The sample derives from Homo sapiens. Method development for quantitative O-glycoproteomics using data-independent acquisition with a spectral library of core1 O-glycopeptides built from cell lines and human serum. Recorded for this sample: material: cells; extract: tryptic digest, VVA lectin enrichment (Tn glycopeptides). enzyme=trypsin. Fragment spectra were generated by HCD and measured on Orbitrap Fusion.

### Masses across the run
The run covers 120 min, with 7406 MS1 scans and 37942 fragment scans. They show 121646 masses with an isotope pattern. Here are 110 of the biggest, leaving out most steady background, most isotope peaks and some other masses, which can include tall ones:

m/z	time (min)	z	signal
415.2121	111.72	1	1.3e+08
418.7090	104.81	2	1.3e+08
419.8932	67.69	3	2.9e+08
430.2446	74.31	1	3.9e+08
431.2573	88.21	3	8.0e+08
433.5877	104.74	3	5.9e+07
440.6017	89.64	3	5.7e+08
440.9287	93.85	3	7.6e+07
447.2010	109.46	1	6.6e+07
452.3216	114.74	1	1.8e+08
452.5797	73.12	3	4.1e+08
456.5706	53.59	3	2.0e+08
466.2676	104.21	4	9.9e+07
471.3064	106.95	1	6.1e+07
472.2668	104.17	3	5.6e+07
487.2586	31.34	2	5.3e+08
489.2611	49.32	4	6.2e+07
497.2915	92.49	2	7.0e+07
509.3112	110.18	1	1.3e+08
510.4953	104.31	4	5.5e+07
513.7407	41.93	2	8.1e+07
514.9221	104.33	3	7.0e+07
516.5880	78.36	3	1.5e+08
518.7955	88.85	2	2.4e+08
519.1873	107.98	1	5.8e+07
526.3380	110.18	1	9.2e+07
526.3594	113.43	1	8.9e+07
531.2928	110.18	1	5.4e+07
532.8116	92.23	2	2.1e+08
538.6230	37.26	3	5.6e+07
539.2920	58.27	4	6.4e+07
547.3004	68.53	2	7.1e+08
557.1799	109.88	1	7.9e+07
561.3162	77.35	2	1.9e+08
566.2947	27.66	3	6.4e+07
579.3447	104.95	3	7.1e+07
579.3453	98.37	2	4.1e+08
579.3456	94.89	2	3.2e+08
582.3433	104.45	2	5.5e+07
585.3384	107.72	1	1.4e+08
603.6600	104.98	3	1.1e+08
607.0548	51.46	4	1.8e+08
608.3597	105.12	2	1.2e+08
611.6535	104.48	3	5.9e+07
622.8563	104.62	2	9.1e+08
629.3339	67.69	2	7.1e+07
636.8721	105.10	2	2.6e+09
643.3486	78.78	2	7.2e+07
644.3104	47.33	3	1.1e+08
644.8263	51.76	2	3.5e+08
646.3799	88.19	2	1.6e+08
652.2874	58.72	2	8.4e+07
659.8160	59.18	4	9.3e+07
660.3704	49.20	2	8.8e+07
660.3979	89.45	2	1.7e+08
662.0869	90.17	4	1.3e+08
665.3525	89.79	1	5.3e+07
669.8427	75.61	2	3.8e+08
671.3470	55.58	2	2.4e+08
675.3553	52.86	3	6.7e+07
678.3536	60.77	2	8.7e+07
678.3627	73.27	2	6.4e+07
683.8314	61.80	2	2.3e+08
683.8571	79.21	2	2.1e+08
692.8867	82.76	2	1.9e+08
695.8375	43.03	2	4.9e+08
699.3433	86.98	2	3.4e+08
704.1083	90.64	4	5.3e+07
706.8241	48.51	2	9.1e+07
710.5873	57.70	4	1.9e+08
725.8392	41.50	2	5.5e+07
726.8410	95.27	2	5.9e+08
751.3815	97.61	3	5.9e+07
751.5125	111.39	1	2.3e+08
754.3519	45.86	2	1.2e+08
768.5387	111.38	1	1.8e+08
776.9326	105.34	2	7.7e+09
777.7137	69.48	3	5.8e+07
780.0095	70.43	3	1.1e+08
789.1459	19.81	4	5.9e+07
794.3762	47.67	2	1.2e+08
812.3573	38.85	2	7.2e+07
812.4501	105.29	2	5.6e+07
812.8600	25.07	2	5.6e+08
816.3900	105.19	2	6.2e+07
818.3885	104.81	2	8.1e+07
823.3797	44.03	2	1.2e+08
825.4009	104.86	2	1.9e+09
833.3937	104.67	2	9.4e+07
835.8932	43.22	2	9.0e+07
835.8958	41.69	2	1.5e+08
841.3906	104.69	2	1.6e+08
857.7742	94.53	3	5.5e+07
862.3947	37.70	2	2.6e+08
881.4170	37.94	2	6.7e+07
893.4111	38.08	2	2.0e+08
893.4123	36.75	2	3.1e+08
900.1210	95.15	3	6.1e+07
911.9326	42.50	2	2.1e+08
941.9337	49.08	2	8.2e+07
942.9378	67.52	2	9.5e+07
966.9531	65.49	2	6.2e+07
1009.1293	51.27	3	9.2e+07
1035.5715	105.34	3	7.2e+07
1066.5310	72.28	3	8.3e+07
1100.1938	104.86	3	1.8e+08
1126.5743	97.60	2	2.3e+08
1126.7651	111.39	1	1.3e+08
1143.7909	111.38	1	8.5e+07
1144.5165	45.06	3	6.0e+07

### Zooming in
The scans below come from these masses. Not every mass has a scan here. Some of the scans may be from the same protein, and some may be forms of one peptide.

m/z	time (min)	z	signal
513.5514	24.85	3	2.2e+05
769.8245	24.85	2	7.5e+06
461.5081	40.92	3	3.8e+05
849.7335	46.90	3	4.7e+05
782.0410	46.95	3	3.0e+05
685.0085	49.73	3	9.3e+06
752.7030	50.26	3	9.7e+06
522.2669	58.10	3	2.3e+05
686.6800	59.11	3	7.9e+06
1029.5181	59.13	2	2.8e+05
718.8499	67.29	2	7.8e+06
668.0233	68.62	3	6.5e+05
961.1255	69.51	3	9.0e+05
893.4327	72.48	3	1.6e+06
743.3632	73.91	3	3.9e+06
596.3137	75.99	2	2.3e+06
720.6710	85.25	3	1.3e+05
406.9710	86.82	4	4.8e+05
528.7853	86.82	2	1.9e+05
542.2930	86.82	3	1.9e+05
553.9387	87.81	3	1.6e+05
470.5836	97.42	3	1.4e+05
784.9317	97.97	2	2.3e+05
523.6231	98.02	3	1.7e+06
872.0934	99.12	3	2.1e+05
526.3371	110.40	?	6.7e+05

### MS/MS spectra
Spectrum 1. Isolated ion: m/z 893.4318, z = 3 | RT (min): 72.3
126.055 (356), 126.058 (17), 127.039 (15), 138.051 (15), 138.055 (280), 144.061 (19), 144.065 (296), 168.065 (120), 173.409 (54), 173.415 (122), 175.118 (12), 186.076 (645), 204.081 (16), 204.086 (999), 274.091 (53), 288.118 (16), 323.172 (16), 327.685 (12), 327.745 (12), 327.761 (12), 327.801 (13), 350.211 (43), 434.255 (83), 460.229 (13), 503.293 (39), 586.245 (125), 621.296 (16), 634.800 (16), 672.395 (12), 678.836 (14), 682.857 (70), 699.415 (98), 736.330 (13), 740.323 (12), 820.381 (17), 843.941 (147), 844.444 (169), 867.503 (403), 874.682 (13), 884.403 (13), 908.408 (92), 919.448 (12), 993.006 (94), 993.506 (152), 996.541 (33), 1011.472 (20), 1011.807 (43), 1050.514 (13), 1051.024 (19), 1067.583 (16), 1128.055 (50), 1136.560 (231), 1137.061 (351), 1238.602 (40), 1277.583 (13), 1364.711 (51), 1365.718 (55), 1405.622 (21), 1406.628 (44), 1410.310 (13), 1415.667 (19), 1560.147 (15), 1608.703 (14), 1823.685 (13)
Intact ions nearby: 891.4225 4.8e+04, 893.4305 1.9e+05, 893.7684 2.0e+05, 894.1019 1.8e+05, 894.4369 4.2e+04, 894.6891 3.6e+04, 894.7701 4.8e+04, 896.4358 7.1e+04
Annotation:
204.086	HexNAc
186.076	HexNAc-H2O
867.503	y8
1137.061	Y0++ 13C
144.065	HexNAc fragment
138.055	HexNAc fragment
1136.560	Y0++
844.444	y17++ 13C
993.506	y21++ 13C
843.941	y17++
586.245	b7
168.065	HexNAc-2H2O
699.415	y6
993.006	y21++
908.408	b11
434.255	y8++
682.857	y13++
1365.718	y13 13C
1364.711	y13
350.211	y6++
503.293	y4
996.541	y9
1405.622	b16
1051.024	y22++ 13C
1067.583	y10
323.172	internal PGPA
288.118	b3
1050.514	y22++
740.323	b9
175.118	y1
Candidate peptides:
- TADPGGSPGPAPAEAEPAPVQSLR, carrying O-linked sugar of composition HexNAc2 (+406.159 Da) at an undetermined site (0.90)

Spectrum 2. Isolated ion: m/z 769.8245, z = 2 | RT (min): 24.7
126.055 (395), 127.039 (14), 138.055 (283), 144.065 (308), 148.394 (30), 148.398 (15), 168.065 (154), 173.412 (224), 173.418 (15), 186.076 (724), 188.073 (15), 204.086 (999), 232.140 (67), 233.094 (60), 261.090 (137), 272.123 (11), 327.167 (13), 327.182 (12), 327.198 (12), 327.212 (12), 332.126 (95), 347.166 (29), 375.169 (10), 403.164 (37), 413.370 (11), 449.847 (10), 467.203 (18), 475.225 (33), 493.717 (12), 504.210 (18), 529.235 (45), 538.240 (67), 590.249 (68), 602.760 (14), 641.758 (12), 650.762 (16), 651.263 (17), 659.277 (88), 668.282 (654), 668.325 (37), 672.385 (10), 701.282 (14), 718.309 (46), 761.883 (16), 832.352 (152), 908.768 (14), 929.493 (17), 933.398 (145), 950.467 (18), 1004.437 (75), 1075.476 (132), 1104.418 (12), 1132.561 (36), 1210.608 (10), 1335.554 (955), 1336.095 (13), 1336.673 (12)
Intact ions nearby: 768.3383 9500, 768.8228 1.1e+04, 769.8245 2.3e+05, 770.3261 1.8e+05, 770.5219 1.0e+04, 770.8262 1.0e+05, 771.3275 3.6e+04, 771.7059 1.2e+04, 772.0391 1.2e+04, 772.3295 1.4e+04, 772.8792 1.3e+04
Annotation:
204.086	HexNAc
1335.554	Y0
186.076	HexNAc-H2O
668.282	Y0++
144.065	HexNAc fragment
138.055	HexNAc fragment
168.065	HexNAc-2H2O
832.352	y7
933.398	y8
261.090	b2
1075.476	y10
332.126	b3
1004.437	y9
590.249	y5
538.240	y10++
232.140	y2
233.094	a2
718.309	y6
529.235	y10-H2O++
403.164	b4
475.225	y4
347.166	y3
467.203	y8++
504.210	b5
701.282	y6-NH3
602.760	y11++
493.717	y9-H2O++
1104.418	b10
272.123	internal EAA
375.169	a4
Candidate peptides:
- MEAAT[+203.0794]NQDQDGR (0.90)

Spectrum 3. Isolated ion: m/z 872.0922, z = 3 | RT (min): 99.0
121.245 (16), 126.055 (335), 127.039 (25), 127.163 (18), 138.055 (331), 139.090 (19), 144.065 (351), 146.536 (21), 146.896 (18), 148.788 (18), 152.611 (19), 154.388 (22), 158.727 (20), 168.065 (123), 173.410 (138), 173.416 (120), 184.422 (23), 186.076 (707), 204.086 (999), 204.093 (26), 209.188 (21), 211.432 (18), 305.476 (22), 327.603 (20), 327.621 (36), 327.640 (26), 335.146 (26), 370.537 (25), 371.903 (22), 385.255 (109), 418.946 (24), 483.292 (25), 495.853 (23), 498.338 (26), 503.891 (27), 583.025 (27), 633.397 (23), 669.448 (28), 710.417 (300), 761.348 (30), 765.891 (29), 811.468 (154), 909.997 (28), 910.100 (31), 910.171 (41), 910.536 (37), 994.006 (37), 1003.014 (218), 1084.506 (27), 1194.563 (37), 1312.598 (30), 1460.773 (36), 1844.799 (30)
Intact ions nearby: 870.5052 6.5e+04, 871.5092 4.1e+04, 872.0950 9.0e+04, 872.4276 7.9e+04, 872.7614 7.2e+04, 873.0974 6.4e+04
Annotation: no assignments
Candidate peptides: unidentified

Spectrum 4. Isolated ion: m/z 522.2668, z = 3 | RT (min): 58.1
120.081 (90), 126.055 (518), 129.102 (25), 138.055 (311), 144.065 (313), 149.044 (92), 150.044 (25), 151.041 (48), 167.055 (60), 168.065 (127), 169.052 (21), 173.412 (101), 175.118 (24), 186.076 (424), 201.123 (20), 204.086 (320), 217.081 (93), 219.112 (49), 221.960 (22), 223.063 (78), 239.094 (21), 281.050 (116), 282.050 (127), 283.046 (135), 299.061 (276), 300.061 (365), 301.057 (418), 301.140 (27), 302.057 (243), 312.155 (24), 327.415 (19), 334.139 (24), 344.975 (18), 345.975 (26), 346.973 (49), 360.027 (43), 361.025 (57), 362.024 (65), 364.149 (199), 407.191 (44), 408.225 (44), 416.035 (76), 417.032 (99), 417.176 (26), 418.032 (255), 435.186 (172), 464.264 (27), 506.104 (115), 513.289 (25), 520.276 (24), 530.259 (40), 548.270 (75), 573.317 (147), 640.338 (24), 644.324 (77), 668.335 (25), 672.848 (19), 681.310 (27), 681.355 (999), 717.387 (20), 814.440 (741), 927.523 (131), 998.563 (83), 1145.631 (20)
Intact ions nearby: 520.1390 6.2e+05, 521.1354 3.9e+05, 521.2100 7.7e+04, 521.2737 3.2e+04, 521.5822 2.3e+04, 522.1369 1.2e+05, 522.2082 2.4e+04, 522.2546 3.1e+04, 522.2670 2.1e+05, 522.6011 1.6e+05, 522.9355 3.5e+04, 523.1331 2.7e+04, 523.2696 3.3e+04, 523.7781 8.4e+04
Annotation:
681.355	Y0++
814.440	y7
186.076	HexNAc-H2O
204.086	HexNAc
144.065	HexNAc fragment
138.055	HexNAc fragment
364.149	b3
435.186	b4
573.317	y10++
927.523	y8
168.065	HexNAc-2H2O
217.081	b2
120.081	F immonium
998.563	y9
548.270	b5
219.112	internal FA
407.191	a4
530.259	b5-H2O
464.264	y8++
417.176	b4-H2O
129.102	y1-H2O
668.335	internal PNQEAK
334.139	internal DFA
520.276	a5
717.387	y6
1145.631	y10
Candidate peptides:
- T[+203.0794]DFALPNQEAKK (0.90)

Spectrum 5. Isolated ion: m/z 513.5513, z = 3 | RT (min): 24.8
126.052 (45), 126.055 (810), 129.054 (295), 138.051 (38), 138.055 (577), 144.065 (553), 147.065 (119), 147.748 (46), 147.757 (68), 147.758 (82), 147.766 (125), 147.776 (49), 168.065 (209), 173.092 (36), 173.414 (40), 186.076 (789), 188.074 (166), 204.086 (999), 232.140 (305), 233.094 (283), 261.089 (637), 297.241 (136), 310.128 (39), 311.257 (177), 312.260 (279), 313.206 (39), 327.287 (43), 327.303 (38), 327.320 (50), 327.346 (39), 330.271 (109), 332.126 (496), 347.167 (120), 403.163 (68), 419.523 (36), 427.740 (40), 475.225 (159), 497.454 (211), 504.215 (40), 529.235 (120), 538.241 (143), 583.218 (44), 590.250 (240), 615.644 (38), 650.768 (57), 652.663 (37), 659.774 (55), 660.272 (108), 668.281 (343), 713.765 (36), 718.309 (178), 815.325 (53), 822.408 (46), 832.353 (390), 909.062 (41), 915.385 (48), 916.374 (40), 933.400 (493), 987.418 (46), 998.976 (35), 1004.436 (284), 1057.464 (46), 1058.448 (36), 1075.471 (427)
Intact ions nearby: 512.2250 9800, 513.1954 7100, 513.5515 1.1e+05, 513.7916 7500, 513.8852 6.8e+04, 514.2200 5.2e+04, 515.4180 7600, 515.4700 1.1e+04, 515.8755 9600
Annotation:
204.086	HexNAc
186.076	HexNAc-H2O
261.089	b2
138.055	HexNAc fragment
144.065	HexNAc fragment
332.126	b3
933.400	y8
1075.471	y10
832.353	y7
668.281	Y0++
232.140	y2
1004.436	y9
233.094	a2
590.250	y5
168.065	HexNAc-2H2O
718.309	y6
475.225	y4
538.241	y10++
347.167	y3
529.235	y10-H2O++
403.163	b4
815.325	y7-NH3
915.385	y8-H2O
1057.464	y10-H2O
987.418	y9-NH3
916.374	y8-NH3
504.215	b5
1058.448	y10-NH3
173.092	internal AT
Candidate peptides:
- MEAAT[+203.0794]NQDQDGR (0.90)

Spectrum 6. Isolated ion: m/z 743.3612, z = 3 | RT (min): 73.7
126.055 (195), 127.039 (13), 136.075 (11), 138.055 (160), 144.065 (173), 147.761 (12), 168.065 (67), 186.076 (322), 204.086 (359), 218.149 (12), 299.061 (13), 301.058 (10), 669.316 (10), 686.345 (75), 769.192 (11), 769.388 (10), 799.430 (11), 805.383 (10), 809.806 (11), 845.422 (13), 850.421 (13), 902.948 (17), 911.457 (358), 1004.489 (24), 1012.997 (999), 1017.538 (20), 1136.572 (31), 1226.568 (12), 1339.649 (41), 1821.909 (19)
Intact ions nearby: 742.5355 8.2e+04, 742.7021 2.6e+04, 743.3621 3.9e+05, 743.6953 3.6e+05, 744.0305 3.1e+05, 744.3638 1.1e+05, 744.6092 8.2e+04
Annotation: no assignments
Candidate peptides: no confident match

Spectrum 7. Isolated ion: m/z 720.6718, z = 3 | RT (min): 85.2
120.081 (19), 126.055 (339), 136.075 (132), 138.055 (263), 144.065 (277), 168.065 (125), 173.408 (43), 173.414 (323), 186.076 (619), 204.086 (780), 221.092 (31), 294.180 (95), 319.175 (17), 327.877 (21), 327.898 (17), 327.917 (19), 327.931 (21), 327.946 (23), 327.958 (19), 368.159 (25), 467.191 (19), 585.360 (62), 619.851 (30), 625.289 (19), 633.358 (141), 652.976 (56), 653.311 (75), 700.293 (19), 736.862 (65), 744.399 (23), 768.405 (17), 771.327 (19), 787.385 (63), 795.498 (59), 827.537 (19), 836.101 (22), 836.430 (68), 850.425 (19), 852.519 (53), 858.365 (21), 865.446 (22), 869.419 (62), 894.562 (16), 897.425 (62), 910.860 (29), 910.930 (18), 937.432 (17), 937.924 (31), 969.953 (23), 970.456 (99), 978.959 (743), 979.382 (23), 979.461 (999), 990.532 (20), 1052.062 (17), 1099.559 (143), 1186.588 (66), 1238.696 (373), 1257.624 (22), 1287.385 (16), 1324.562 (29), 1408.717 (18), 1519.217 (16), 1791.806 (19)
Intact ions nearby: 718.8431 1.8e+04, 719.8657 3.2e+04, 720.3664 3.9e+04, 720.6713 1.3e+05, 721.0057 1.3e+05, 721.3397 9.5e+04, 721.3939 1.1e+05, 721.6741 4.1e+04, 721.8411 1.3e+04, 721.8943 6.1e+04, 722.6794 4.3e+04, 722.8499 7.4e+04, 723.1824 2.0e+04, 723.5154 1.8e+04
Annotation:
979.461	Y0++ 13C
204.086	HexNAc
978.959	Y0++
186.076	HexNAc-H2O
144.065	HexNAc fragment
138.055	HexNAc fragment
1099.559	y9
633.358	y5
136.075	Y immonium
168.065	HexNAc-2H2O
294.180	y2
653.311	Y0+++ 13C
1186.588	y10
736.862	y13++
787.385	y14++
897.425	y16++
652.976	Y0+++
221.092	b2
1324.562	b12
1257.624	y11
865.446	y7
858.365	b8
467.191	b4-H2O
771.327	b7
120.081	F immonium
700.293	b6
Candidate peptides:
- YGYTSQASPHTMPLEFK plus O-linked sugar of composition HexNAc1 (+203.079 Da), site not determined (0.90)

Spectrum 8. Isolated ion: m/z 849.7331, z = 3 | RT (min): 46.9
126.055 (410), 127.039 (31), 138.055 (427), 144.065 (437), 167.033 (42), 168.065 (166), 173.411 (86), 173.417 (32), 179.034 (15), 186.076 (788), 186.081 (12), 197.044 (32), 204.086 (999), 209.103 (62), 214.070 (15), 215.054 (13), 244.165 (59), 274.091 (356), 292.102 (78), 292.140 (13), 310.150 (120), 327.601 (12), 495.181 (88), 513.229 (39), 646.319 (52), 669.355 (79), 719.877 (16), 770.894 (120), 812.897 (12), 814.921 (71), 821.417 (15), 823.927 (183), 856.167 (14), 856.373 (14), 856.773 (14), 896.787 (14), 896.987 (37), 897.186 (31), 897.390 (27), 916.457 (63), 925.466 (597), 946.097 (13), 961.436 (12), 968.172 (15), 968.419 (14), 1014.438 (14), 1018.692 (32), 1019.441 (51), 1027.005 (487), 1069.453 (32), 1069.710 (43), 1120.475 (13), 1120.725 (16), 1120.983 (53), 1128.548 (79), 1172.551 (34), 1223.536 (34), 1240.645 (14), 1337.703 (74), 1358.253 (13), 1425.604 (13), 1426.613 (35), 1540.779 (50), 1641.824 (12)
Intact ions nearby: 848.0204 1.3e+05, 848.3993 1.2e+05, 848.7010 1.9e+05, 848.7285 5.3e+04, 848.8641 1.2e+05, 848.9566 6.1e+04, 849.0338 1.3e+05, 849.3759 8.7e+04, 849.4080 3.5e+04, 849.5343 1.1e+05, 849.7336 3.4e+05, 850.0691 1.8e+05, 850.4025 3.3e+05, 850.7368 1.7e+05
Annotation: no assignments
Candidate peptides: no confident match

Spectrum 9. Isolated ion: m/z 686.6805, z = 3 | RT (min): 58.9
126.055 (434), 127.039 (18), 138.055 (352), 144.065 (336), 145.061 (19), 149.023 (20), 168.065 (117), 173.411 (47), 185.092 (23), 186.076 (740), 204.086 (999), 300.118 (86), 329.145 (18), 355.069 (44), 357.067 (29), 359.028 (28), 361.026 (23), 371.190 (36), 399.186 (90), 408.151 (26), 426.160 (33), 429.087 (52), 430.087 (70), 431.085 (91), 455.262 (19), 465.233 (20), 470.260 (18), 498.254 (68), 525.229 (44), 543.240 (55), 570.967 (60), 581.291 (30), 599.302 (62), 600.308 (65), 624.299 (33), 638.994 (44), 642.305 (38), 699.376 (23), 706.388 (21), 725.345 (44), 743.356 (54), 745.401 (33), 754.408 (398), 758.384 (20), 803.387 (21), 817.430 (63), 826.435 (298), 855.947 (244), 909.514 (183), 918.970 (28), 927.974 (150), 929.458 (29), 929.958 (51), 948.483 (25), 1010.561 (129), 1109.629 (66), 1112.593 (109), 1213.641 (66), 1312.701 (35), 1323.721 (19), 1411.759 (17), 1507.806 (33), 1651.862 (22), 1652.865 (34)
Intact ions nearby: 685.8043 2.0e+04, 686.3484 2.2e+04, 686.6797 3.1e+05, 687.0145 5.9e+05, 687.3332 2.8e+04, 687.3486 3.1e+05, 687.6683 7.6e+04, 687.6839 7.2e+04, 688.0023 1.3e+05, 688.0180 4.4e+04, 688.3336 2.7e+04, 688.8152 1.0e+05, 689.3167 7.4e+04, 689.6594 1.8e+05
Annotation:
204.086	HexNAc
186.076	HexNAc-H2O
754.408	y14++
138.055	HexNAc fragment
144.065	HexNAc fragment
826.435	Y0++
909.514	y8
927.974	Y1++
1010.561	y9
168.065	HexNAc-2H2O
399.186	internal PSDV
300.118	internal PSD
498.254	internal PSDVV
1109.629	y10
600.308	y5
599.302	internal PSDVVT
543.240	b6
743.356	b8
525.229	b6-H2O
725.345	b8-H2O
642.305	b7
1652.865	Y0 13C
1507.806	y14
745.401	y14-H2O++
624.299	b7-H2O
426.160	b5-H2O
699.376	y6
185.092	internal SP
1651.862	Y0
145.061	b2
1323.721	y12
455.262	y8++
329.145	b4
Candidate peptides:
- GSPSDVVTPIVTQHSK with O-linked sugar of composition HexNAc2 (+406.159 Da); the site is not settled (0.90)

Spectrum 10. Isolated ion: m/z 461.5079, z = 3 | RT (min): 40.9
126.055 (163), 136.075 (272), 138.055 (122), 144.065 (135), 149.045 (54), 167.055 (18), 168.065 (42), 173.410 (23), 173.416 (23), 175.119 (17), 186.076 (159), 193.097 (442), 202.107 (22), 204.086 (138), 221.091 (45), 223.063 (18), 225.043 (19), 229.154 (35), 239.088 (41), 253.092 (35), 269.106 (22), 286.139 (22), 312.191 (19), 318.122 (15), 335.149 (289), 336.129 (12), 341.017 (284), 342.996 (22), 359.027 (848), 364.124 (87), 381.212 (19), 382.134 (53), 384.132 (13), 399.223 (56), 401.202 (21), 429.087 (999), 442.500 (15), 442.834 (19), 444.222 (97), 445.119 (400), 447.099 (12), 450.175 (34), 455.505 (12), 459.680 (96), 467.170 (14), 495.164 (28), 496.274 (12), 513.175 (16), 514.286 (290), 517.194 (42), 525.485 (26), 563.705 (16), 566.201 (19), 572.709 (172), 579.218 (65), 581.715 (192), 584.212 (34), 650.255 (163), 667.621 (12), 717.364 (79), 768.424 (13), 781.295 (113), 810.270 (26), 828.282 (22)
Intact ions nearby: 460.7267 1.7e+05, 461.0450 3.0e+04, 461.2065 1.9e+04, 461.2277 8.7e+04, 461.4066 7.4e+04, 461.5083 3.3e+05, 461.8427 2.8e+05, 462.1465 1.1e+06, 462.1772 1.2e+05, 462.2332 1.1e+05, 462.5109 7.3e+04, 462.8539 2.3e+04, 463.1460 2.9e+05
Annotation:
193.097	a2
335.149	y2
136.075	Y immonium
581.715	y9++
572.709	y9-H2O++
650.255	y5
781.295	y6
459.680	y7++
364.124	internal EDH-H2O
579.218	y4
382.134	internal EDH
221.091	b2
517.194	y8++
450.175	y3
584.212	b5-H2O
442.834	y10+++ 13C
175.119	y1
513.175	internal EDHM
442.500	y10+++
318.122	y2-NH3
467.170	b8++
384.132	internal DHM
455.505	prec-H2O+++
Candidate peptides:
- GYEDHMAEDC[+57.0215]R (0.99)

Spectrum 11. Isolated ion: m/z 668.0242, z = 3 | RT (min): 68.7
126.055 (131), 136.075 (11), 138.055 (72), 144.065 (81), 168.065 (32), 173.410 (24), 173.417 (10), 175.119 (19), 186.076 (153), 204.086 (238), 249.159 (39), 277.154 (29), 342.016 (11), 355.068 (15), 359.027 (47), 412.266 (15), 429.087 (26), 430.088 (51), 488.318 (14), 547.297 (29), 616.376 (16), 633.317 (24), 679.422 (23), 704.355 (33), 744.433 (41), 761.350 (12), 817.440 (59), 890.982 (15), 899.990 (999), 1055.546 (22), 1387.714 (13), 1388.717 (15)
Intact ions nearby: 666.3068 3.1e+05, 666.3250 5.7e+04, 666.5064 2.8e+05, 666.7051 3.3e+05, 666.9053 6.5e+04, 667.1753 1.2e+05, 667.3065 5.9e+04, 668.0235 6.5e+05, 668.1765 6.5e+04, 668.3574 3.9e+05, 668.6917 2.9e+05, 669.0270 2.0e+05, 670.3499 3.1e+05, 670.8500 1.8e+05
Annotation: no assignments
Candidate peptides: no peptide assigned

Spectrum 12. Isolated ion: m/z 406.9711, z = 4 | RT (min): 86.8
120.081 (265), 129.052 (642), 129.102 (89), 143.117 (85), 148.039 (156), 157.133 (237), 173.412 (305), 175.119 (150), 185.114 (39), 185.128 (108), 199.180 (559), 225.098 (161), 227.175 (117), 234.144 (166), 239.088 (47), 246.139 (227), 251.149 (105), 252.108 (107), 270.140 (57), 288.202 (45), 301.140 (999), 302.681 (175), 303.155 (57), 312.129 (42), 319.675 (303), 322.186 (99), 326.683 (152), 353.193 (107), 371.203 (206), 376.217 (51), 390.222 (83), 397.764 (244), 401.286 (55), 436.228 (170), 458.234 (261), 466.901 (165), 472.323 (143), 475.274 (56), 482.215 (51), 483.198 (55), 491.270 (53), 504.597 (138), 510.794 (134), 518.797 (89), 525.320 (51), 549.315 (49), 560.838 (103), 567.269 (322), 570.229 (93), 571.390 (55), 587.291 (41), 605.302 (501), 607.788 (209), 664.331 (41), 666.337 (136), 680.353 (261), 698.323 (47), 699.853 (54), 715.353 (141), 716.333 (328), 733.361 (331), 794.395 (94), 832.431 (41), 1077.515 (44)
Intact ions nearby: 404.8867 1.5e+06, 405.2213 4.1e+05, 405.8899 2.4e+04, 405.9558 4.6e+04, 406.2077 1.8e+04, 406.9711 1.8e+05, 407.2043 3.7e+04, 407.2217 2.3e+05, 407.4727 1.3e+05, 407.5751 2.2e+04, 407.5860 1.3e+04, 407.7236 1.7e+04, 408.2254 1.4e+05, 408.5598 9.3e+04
Annotation:
199.180	a2
605.302	y5
733.361	y6
716.333	y6-NH3
120.081	F immonium
458.234	y4
607.788	y10++
371.203	y3
436.228	internal ALHN
234.144	y2
466.901	y12+++
715.353	y6-H2O
504.597	y13+++
227.175	b2
353.193	y3-H2O
322.186	internal ALH
129.102	y1-H2O
303.155	y5++
699.853	y12++
482.215	internal HNMV
1077.515	y9
312.129	internal SHS
587.291	y5-H2O
832.431	y7
664.331	y11++
Candidate peptides:
- ILALHNMVQFSHSK (0.99)

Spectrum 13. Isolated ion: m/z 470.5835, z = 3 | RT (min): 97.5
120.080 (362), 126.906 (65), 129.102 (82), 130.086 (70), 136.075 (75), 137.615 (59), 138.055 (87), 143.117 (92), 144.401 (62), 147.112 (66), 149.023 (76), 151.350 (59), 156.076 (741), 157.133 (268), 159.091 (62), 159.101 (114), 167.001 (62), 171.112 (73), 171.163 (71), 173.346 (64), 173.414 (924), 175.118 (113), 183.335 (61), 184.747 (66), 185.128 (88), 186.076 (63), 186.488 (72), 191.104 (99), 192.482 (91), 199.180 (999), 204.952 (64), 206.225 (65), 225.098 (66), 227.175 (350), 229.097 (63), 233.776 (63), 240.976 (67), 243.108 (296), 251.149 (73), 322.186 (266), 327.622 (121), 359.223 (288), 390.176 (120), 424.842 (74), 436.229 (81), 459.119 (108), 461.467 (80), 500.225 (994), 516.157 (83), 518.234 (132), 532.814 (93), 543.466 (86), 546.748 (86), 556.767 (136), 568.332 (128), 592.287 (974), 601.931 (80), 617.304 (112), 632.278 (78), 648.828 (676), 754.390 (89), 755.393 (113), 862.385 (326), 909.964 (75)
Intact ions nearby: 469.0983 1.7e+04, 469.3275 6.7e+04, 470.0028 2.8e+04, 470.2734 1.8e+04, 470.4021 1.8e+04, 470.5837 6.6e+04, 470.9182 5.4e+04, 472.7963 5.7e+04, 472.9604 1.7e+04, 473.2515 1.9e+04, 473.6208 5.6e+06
Compared with scan 12, this peptide measures about 215.13 Da lighter. Shared peaks include scan 12's b2. Moved by the same mass: scan 12's y3 to 156.076 (y1 here), y4 to 243.108 (y2 here), y5 to 390.176 (y3 here), y6 to 518.234 (y4 here), y7 to 617.304 (y5 here).
Annotation:
199.180	a2
500.225	y8++
592.287	y10++
156.076	y1
648.828	y11++
120.080	F immonium
227.175	b2
862.385	y7
243.108	y2
157.133	internal LA-CO
322.186	internal ALH
556.767	y9++
518.234	y4
390.176	y3
617.304	y5
185.128	internal LA
436.229	internal ALHN
251.149	internal LH
225.098	y2-H2O
Candidate peptides:
- ILALHNMVQFSH (0.99)

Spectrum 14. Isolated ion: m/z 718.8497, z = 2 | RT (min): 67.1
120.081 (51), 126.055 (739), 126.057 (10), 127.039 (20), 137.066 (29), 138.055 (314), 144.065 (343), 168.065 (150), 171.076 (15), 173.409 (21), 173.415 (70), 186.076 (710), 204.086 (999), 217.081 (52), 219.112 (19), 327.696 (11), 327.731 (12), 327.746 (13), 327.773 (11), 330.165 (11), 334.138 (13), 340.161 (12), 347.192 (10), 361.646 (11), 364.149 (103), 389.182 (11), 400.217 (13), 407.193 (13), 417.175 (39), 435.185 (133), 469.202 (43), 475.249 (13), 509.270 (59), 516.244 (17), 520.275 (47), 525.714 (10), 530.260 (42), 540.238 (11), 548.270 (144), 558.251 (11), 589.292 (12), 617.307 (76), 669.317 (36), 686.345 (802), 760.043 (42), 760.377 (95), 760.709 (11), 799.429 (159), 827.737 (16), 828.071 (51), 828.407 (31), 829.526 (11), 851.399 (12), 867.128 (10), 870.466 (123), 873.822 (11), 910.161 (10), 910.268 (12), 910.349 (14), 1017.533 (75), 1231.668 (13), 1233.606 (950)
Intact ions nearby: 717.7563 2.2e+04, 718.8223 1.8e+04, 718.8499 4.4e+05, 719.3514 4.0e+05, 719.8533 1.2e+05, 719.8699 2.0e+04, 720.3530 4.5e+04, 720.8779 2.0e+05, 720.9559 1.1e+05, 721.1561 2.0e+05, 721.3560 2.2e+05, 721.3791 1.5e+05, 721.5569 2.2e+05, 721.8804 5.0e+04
Annotation:
204.086	HexNAc
1233.606	Y0
686.345	y6
186.076	HexNAc-H2O
144.065	HexNAc fragment
138.055	HexNAc fragment
799.429	y7
168.065	HexNAc-2H2O
548.270	b5
435.185	b4
870.466	y8
364.149	b3
617.307	Y0++
1017.533	y9
509.270	y9++
217.081	b2
120.081	F immonium
520.275	a5
469.202	internal PNQE
530.260	b5-H2O
417.175	b4-H2O
669.317	y6-NH3
219.112	internal FA
400.217	y7++
475.249	y4
334.138	internal DFA
407.193	a4
340.161	internal PNQ
589.292	y5
330.165	y3-NH3
540.238	internal PNQEA
347.192	y3
Candidate peptides:
- T[+203.0794]DFALPNQEAK (0.90)

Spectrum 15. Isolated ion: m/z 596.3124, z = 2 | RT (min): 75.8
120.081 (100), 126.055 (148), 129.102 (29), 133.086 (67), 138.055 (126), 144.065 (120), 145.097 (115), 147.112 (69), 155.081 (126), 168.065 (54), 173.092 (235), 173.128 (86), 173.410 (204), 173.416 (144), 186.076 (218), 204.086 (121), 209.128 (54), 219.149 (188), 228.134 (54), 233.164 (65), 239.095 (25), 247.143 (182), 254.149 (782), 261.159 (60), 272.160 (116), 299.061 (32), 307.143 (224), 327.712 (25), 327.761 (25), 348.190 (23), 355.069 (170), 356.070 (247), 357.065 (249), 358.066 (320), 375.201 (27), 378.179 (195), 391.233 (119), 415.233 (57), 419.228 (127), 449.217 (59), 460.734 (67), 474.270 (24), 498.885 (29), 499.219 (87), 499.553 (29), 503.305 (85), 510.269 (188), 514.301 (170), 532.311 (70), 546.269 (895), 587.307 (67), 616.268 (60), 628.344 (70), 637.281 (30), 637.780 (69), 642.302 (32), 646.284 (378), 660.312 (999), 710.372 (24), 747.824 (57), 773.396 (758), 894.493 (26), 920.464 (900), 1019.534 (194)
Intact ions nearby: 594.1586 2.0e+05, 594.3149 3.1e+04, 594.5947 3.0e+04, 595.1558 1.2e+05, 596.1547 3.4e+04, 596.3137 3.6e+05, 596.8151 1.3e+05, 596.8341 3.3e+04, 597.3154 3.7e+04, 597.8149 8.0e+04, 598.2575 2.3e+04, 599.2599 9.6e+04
Annotation:
660.312	y6
920.464	y8
546.269	y5
254.149	b3-H2O
773.396	y7
173.092	b2
307.143	y2
378.179	y3
1019.534	y9
510.269	y9++
219.149	internal VF-CO
247.143	internal VF
514.301	b5-H2O
419.228	b4
155.081	b2-H2O
391.233	a4
272.160	b3
145.097	a2
120.081	F immonium
532.311	b5
628.344	b6-H2O
147.112	y1
587.307	prec-H2O++
460.734	y8++
233.164	internal FL-CO
261.159	internal FL
449.217	y4
228.134	internal LN
129.102	y1-H2O
375.201	internal FLN
474.270	internal VFLN
348.190	internal TVF
Candidate peptides:
- ATVFLNPAAC[+57.0215]K (0.99)

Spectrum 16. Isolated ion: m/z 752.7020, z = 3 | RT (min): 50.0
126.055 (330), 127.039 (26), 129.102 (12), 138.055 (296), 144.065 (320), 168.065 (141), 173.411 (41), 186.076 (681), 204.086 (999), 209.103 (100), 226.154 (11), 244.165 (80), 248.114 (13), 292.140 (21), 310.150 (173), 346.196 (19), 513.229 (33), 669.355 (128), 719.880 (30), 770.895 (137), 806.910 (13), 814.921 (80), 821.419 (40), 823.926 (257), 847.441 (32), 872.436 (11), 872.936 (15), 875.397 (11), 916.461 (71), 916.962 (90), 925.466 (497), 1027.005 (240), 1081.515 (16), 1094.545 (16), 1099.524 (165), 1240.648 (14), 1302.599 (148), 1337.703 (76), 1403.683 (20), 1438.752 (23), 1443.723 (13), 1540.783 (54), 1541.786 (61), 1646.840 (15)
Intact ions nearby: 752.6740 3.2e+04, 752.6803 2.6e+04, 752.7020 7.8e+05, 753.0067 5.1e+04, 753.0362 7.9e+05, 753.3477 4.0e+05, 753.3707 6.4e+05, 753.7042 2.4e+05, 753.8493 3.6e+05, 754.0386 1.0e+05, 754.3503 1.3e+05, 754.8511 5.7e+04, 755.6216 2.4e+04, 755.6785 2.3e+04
Annotation: no assignments
Candidate peptides: unknown

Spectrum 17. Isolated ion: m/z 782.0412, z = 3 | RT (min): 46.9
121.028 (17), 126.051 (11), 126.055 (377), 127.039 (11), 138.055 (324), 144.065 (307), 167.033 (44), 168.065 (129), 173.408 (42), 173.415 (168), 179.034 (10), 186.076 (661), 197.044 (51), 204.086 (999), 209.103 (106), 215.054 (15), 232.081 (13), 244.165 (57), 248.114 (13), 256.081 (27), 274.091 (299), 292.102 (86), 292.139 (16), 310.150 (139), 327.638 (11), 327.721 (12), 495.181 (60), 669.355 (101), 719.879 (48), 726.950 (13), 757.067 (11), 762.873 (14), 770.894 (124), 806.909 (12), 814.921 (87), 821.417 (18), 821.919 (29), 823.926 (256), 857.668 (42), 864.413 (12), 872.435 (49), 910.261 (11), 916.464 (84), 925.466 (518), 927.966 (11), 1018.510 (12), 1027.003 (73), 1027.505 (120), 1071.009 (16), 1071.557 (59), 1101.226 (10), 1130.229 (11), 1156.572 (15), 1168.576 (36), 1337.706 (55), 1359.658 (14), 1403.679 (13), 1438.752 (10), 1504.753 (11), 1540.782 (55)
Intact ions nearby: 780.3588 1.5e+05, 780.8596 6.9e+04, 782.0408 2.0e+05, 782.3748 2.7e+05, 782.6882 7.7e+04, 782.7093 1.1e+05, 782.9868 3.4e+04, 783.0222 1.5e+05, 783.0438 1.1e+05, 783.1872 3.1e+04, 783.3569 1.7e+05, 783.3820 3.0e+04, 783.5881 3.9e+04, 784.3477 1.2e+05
Annotation: no assignments
Candidate peptides: not identified

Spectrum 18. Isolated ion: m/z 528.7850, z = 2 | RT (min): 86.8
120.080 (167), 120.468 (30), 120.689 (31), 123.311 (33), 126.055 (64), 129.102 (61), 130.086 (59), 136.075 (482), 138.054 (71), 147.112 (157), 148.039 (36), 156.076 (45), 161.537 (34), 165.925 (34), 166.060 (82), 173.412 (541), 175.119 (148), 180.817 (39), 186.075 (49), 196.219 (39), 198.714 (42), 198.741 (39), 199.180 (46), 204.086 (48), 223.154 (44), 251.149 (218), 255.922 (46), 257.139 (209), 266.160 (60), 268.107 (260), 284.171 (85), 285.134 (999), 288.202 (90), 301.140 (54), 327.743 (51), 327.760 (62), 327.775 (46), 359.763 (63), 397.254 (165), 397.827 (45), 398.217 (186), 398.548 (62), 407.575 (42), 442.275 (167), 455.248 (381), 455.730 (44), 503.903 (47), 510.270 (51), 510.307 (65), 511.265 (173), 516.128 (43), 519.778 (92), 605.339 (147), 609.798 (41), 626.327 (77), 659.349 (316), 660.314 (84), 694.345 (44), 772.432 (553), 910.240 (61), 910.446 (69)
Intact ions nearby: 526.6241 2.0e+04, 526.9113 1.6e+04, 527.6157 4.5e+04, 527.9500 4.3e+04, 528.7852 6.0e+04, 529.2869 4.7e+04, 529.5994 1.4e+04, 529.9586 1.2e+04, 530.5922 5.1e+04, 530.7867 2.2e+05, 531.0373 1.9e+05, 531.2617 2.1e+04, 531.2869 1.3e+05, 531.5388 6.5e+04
Annotation:
285.134	b2
772.432	y6
455.248	y7++
659.349	y5
251.149	internal HL
257.139	a2
398.217	b3
120.080	F immonium
397.254	y3
147.112	y1
519.778	prec-H2O++
284.171	y2
660.314	b5
910.446	b7
129.102	y1-H2O
266.160	y2-H2O
130.086	y1-NH3
455.730	b7++
223.154	internal HL-CO
Candidate peptides:
- FHLFDIHK (0.99)

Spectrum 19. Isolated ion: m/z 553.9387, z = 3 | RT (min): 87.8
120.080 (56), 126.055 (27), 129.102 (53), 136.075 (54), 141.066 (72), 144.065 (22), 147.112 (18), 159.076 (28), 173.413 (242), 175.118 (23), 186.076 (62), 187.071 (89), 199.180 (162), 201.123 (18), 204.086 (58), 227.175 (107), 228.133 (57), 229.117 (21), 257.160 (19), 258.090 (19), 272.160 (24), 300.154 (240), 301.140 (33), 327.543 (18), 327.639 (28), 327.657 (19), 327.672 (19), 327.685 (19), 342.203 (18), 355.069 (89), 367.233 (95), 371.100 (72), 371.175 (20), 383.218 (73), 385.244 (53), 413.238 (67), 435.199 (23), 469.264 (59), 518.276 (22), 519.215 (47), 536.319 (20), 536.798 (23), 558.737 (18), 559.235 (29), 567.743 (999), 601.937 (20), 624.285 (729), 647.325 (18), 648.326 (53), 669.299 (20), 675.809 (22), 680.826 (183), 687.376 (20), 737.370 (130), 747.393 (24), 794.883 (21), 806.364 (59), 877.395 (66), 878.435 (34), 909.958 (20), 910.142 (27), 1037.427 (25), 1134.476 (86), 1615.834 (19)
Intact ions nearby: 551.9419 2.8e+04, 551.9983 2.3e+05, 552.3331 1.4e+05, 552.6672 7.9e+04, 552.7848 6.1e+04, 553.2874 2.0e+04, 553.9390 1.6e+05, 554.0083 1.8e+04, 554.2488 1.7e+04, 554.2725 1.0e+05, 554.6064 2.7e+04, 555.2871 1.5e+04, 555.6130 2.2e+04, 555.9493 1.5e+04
Annotation:
567.743	y9++
624.285	y10++
300.154	b3
680.826	y11++
199.180	internal LI-CO
737.370	y12++
227.175	internal LI
187.071	b2
1134.476	y9
413.238	b4
877.395	y7
806.364	y6
120.080	F immonium
129.102	y1-H2O
385.244	a4
519.215	y8++
559.235	y9-NH3++
159.076	a2
1037.427	y8
272.160	a3
435.199	y3
229.117	internal DL
794.883	y13++
669.299	y5
371.175	internal LPC[+57.0215]
257.160	y2-H2O
258.090	internal PC[+57.0215]
558.737	y9-H2O++
147.112	y1
201.123	internal DL-CO
342.203	internal DLI
Candidate peptides:
- ADLILPC[+57.0215]AHSFC[+57.0215]QK (0.99)

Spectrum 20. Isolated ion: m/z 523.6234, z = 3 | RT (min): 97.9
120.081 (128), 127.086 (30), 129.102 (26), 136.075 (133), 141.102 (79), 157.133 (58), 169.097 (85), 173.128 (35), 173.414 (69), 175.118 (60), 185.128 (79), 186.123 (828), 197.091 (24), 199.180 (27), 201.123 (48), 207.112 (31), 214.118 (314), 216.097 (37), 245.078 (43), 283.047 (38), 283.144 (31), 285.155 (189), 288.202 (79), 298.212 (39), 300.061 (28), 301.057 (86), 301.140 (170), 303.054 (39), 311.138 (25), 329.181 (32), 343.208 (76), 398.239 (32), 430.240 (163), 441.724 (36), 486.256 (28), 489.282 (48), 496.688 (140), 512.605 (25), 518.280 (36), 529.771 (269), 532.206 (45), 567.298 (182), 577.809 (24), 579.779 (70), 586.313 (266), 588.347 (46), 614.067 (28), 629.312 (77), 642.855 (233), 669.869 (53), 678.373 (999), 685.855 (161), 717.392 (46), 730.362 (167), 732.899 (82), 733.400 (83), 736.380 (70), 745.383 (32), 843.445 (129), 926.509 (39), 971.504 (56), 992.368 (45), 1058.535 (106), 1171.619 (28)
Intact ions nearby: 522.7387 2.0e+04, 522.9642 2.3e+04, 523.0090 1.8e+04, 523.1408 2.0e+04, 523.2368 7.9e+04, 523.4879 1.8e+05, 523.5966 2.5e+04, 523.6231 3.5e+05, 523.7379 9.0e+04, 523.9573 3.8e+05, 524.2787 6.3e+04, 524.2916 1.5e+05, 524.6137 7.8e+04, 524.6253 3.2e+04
Annotation:
678.373	y12++
186.123	a2
214.118	b2
529.771	y9++
586.313	y10++
642.855	y11++
285.155	b3
567.298	y5
730.362	y6
430.240	y4
136.075	Y immonium
843.445	y7
1058.535	y9
169.097	internal PA
141.102	internal PA-CO
185.128	internal AL
343.208	y3
175.118	y1
157.133	internal AL-CO
971.504	y8
201.123	internal LS
298.212	internal ALL
216.097	internal SQ
173.128	internal LS-CO
398.239	b4
329.181	internal LSQ
207.112	y4-NH3++
486.256	y8++
1171.619	y10
197.091	b2-NH3
Candidate peptides:
- NVALLSQLYHSPAR (0.99)

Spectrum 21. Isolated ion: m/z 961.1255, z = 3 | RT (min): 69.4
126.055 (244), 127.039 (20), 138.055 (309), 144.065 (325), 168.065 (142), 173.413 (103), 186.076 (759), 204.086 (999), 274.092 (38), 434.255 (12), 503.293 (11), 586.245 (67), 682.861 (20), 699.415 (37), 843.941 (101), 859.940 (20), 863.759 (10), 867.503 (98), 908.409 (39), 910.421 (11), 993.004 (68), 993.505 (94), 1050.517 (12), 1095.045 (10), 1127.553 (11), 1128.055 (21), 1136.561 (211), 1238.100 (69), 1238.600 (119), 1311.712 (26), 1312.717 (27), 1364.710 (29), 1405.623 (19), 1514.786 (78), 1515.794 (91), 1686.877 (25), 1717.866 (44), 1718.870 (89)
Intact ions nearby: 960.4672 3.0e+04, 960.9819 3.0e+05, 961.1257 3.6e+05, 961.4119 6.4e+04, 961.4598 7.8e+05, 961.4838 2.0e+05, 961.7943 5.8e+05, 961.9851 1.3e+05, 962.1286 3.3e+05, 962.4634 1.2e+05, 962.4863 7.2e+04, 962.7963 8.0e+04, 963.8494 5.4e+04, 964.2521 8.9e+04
Annotation: no assignments
Candidate peptides: no peptide assigned

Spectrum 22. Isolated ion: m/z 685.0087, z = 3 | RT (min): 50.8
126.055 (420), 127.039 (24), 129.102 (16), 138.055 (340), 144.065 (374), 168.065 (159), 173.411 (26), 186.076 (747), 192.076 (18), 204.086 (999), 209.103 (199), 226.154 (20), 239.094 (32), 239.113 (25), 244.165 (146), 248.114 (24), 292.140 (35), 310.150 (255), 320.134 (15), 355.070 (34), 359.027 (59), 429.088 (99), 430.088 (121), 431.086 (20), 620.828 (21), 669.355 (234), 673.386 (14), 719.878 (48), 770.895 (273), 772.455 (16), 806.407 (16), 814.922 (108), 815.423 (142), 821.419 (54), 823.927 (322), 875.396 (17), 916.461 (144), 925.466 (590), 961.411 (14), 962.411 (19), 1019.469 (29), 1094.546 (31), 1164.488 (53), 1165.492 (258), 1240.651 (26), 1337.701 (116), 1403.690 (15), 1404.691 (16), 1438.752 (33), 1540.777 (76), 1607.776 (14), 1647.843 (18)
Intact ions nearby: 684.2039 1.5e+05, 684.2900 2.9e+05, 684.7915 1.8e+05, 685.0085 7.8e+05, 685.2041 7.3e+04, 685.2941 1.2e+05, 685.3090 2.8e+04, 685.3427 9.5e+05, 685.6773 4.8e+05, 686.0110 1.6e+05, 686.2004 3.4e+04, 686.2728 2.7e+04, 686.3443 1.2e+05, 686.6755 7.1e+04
Annotation:
204.086	HexNAc
186.076	HexNAc-H2O
925.466	Y1++
144.065	HexNAc fragment
138.055	HexNAc fragment
823.927	Y0++
310.150	b3
669.355	y13++
209.103	b2
168.065	HexNAc-2H2O
244.165	y2
1337.701	y13
719.878	y14++
292.140	b3-H2O
1438.752	y14
1240.651	y12
239.113	internal HT
620.828	y12++
226.154	y2-H2O
875.396	b9
772.455	y7
1404.691	b14 13C
129.102	y1-H2O
1403.690	b14
673.386	y6
Candidate peptides:
- AHTPPGNAEVTTNIPK plus O-linked sugar of composition HexNAc2 (+406.159 Da), site not determined (0.90)

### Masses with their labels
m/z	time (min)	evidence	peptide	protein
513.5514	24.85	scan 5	MEAAT[+203.0794]NQDQDGR	LRRC8D
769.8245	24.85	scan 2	MEAAT[+203.0794]NQDQDGR	LRRC8D
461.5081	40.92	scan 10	GYEDHMAEDC[+57.0215]R	ELAVL1
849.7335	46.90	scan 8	not assigned	-
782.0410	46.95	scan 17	not assigned	-
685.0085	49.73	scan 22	AHTPPGNAEVTTNIPK plus O-linked sugar of composition HexNAc2 (+406.159 Da), site not determined	LRRC8D
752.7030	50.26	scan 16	not assigned	-
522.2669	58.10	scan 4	T[+203.0794]DFALPNQEAKK	LRRC8D
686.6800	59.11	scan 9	GSPSDVVTPIVTQHSK + O-linked sugar of composition HexNAc2 (+406.159 Da) (site open)	KIAA0319L
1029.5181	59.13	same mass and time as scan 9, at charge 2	GSPSDVVTPIVTQHSK with O-linked sugar of composition HexNAc2 (+406.159 Da) (unlocalised)	KIAA0319L
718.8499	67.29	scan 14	T[+203.0794]DFALPNQEAK	LRRC8D
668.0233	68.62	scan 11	not assigned	-
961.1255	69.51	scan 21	not assigned	-
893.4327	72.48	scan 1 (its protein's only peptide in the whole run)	TADPGGSPGPAPAEAEPAPVQSLR + O-linked sugar of composition HexNAc2 (+406.159 Da) (site open)	MANEAL (rests on one peptide)
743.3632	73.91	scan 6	not assigned	-
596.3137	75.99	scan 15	ATVFLNPAAC[+57.0215]K	AGK
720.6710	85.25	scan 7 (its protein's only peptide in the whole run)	YGYTSQASPHTMPLEFK, carrying O-linked sugar of composition HexNAc1 (+203.079 Da) at an undetermined site	ST8SIA2 (rests on one peptide)
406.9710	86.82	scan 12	ILALHNMVQFSHSK	TRPS1
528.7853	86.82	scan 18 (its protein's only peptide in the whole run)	FHLFDIHK	POMK (rests on one peptide)
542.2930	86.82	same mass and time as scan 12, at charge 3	ILALHNMVQFSHSK	TRPS1
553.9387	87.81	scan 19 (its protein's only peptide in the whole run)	ADLILPC[+57.0215]AHSFC[+57.0215]QK	RNF141 (rests on one peptide)
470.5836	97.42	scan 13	ILALHNMVQFSH	TRPS1
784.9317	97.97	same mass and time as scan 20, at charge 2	NVALLSQLYHSPAR	ELAVL1
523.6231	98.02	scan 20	NVALLSQLYHSPAR	ELAVL1
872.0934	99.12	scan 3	not assigned	-
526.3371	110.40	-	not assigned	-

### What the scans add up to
- Scans 2, 4, 5, 14 and 22: 4 peptides of Volume-regulated anion channel subunit LRRC8D (LRRC8D, Q7L1W4). These scans cover residues 66-93 and 118-129 of its 858 residues.
- Scans 10 and 20: 2 peptides of ELAV-like protein 1 (ELAVL1, Q15717). These scans cover residues 4-14 and 192-205 of its 326 residues.
- Scans 12 and 13: 2 peptides of Zinc finger transcription factor Trps1 (TRPS1, Q9UHF7). These scans cover residues 264-277 of its 1281 residues.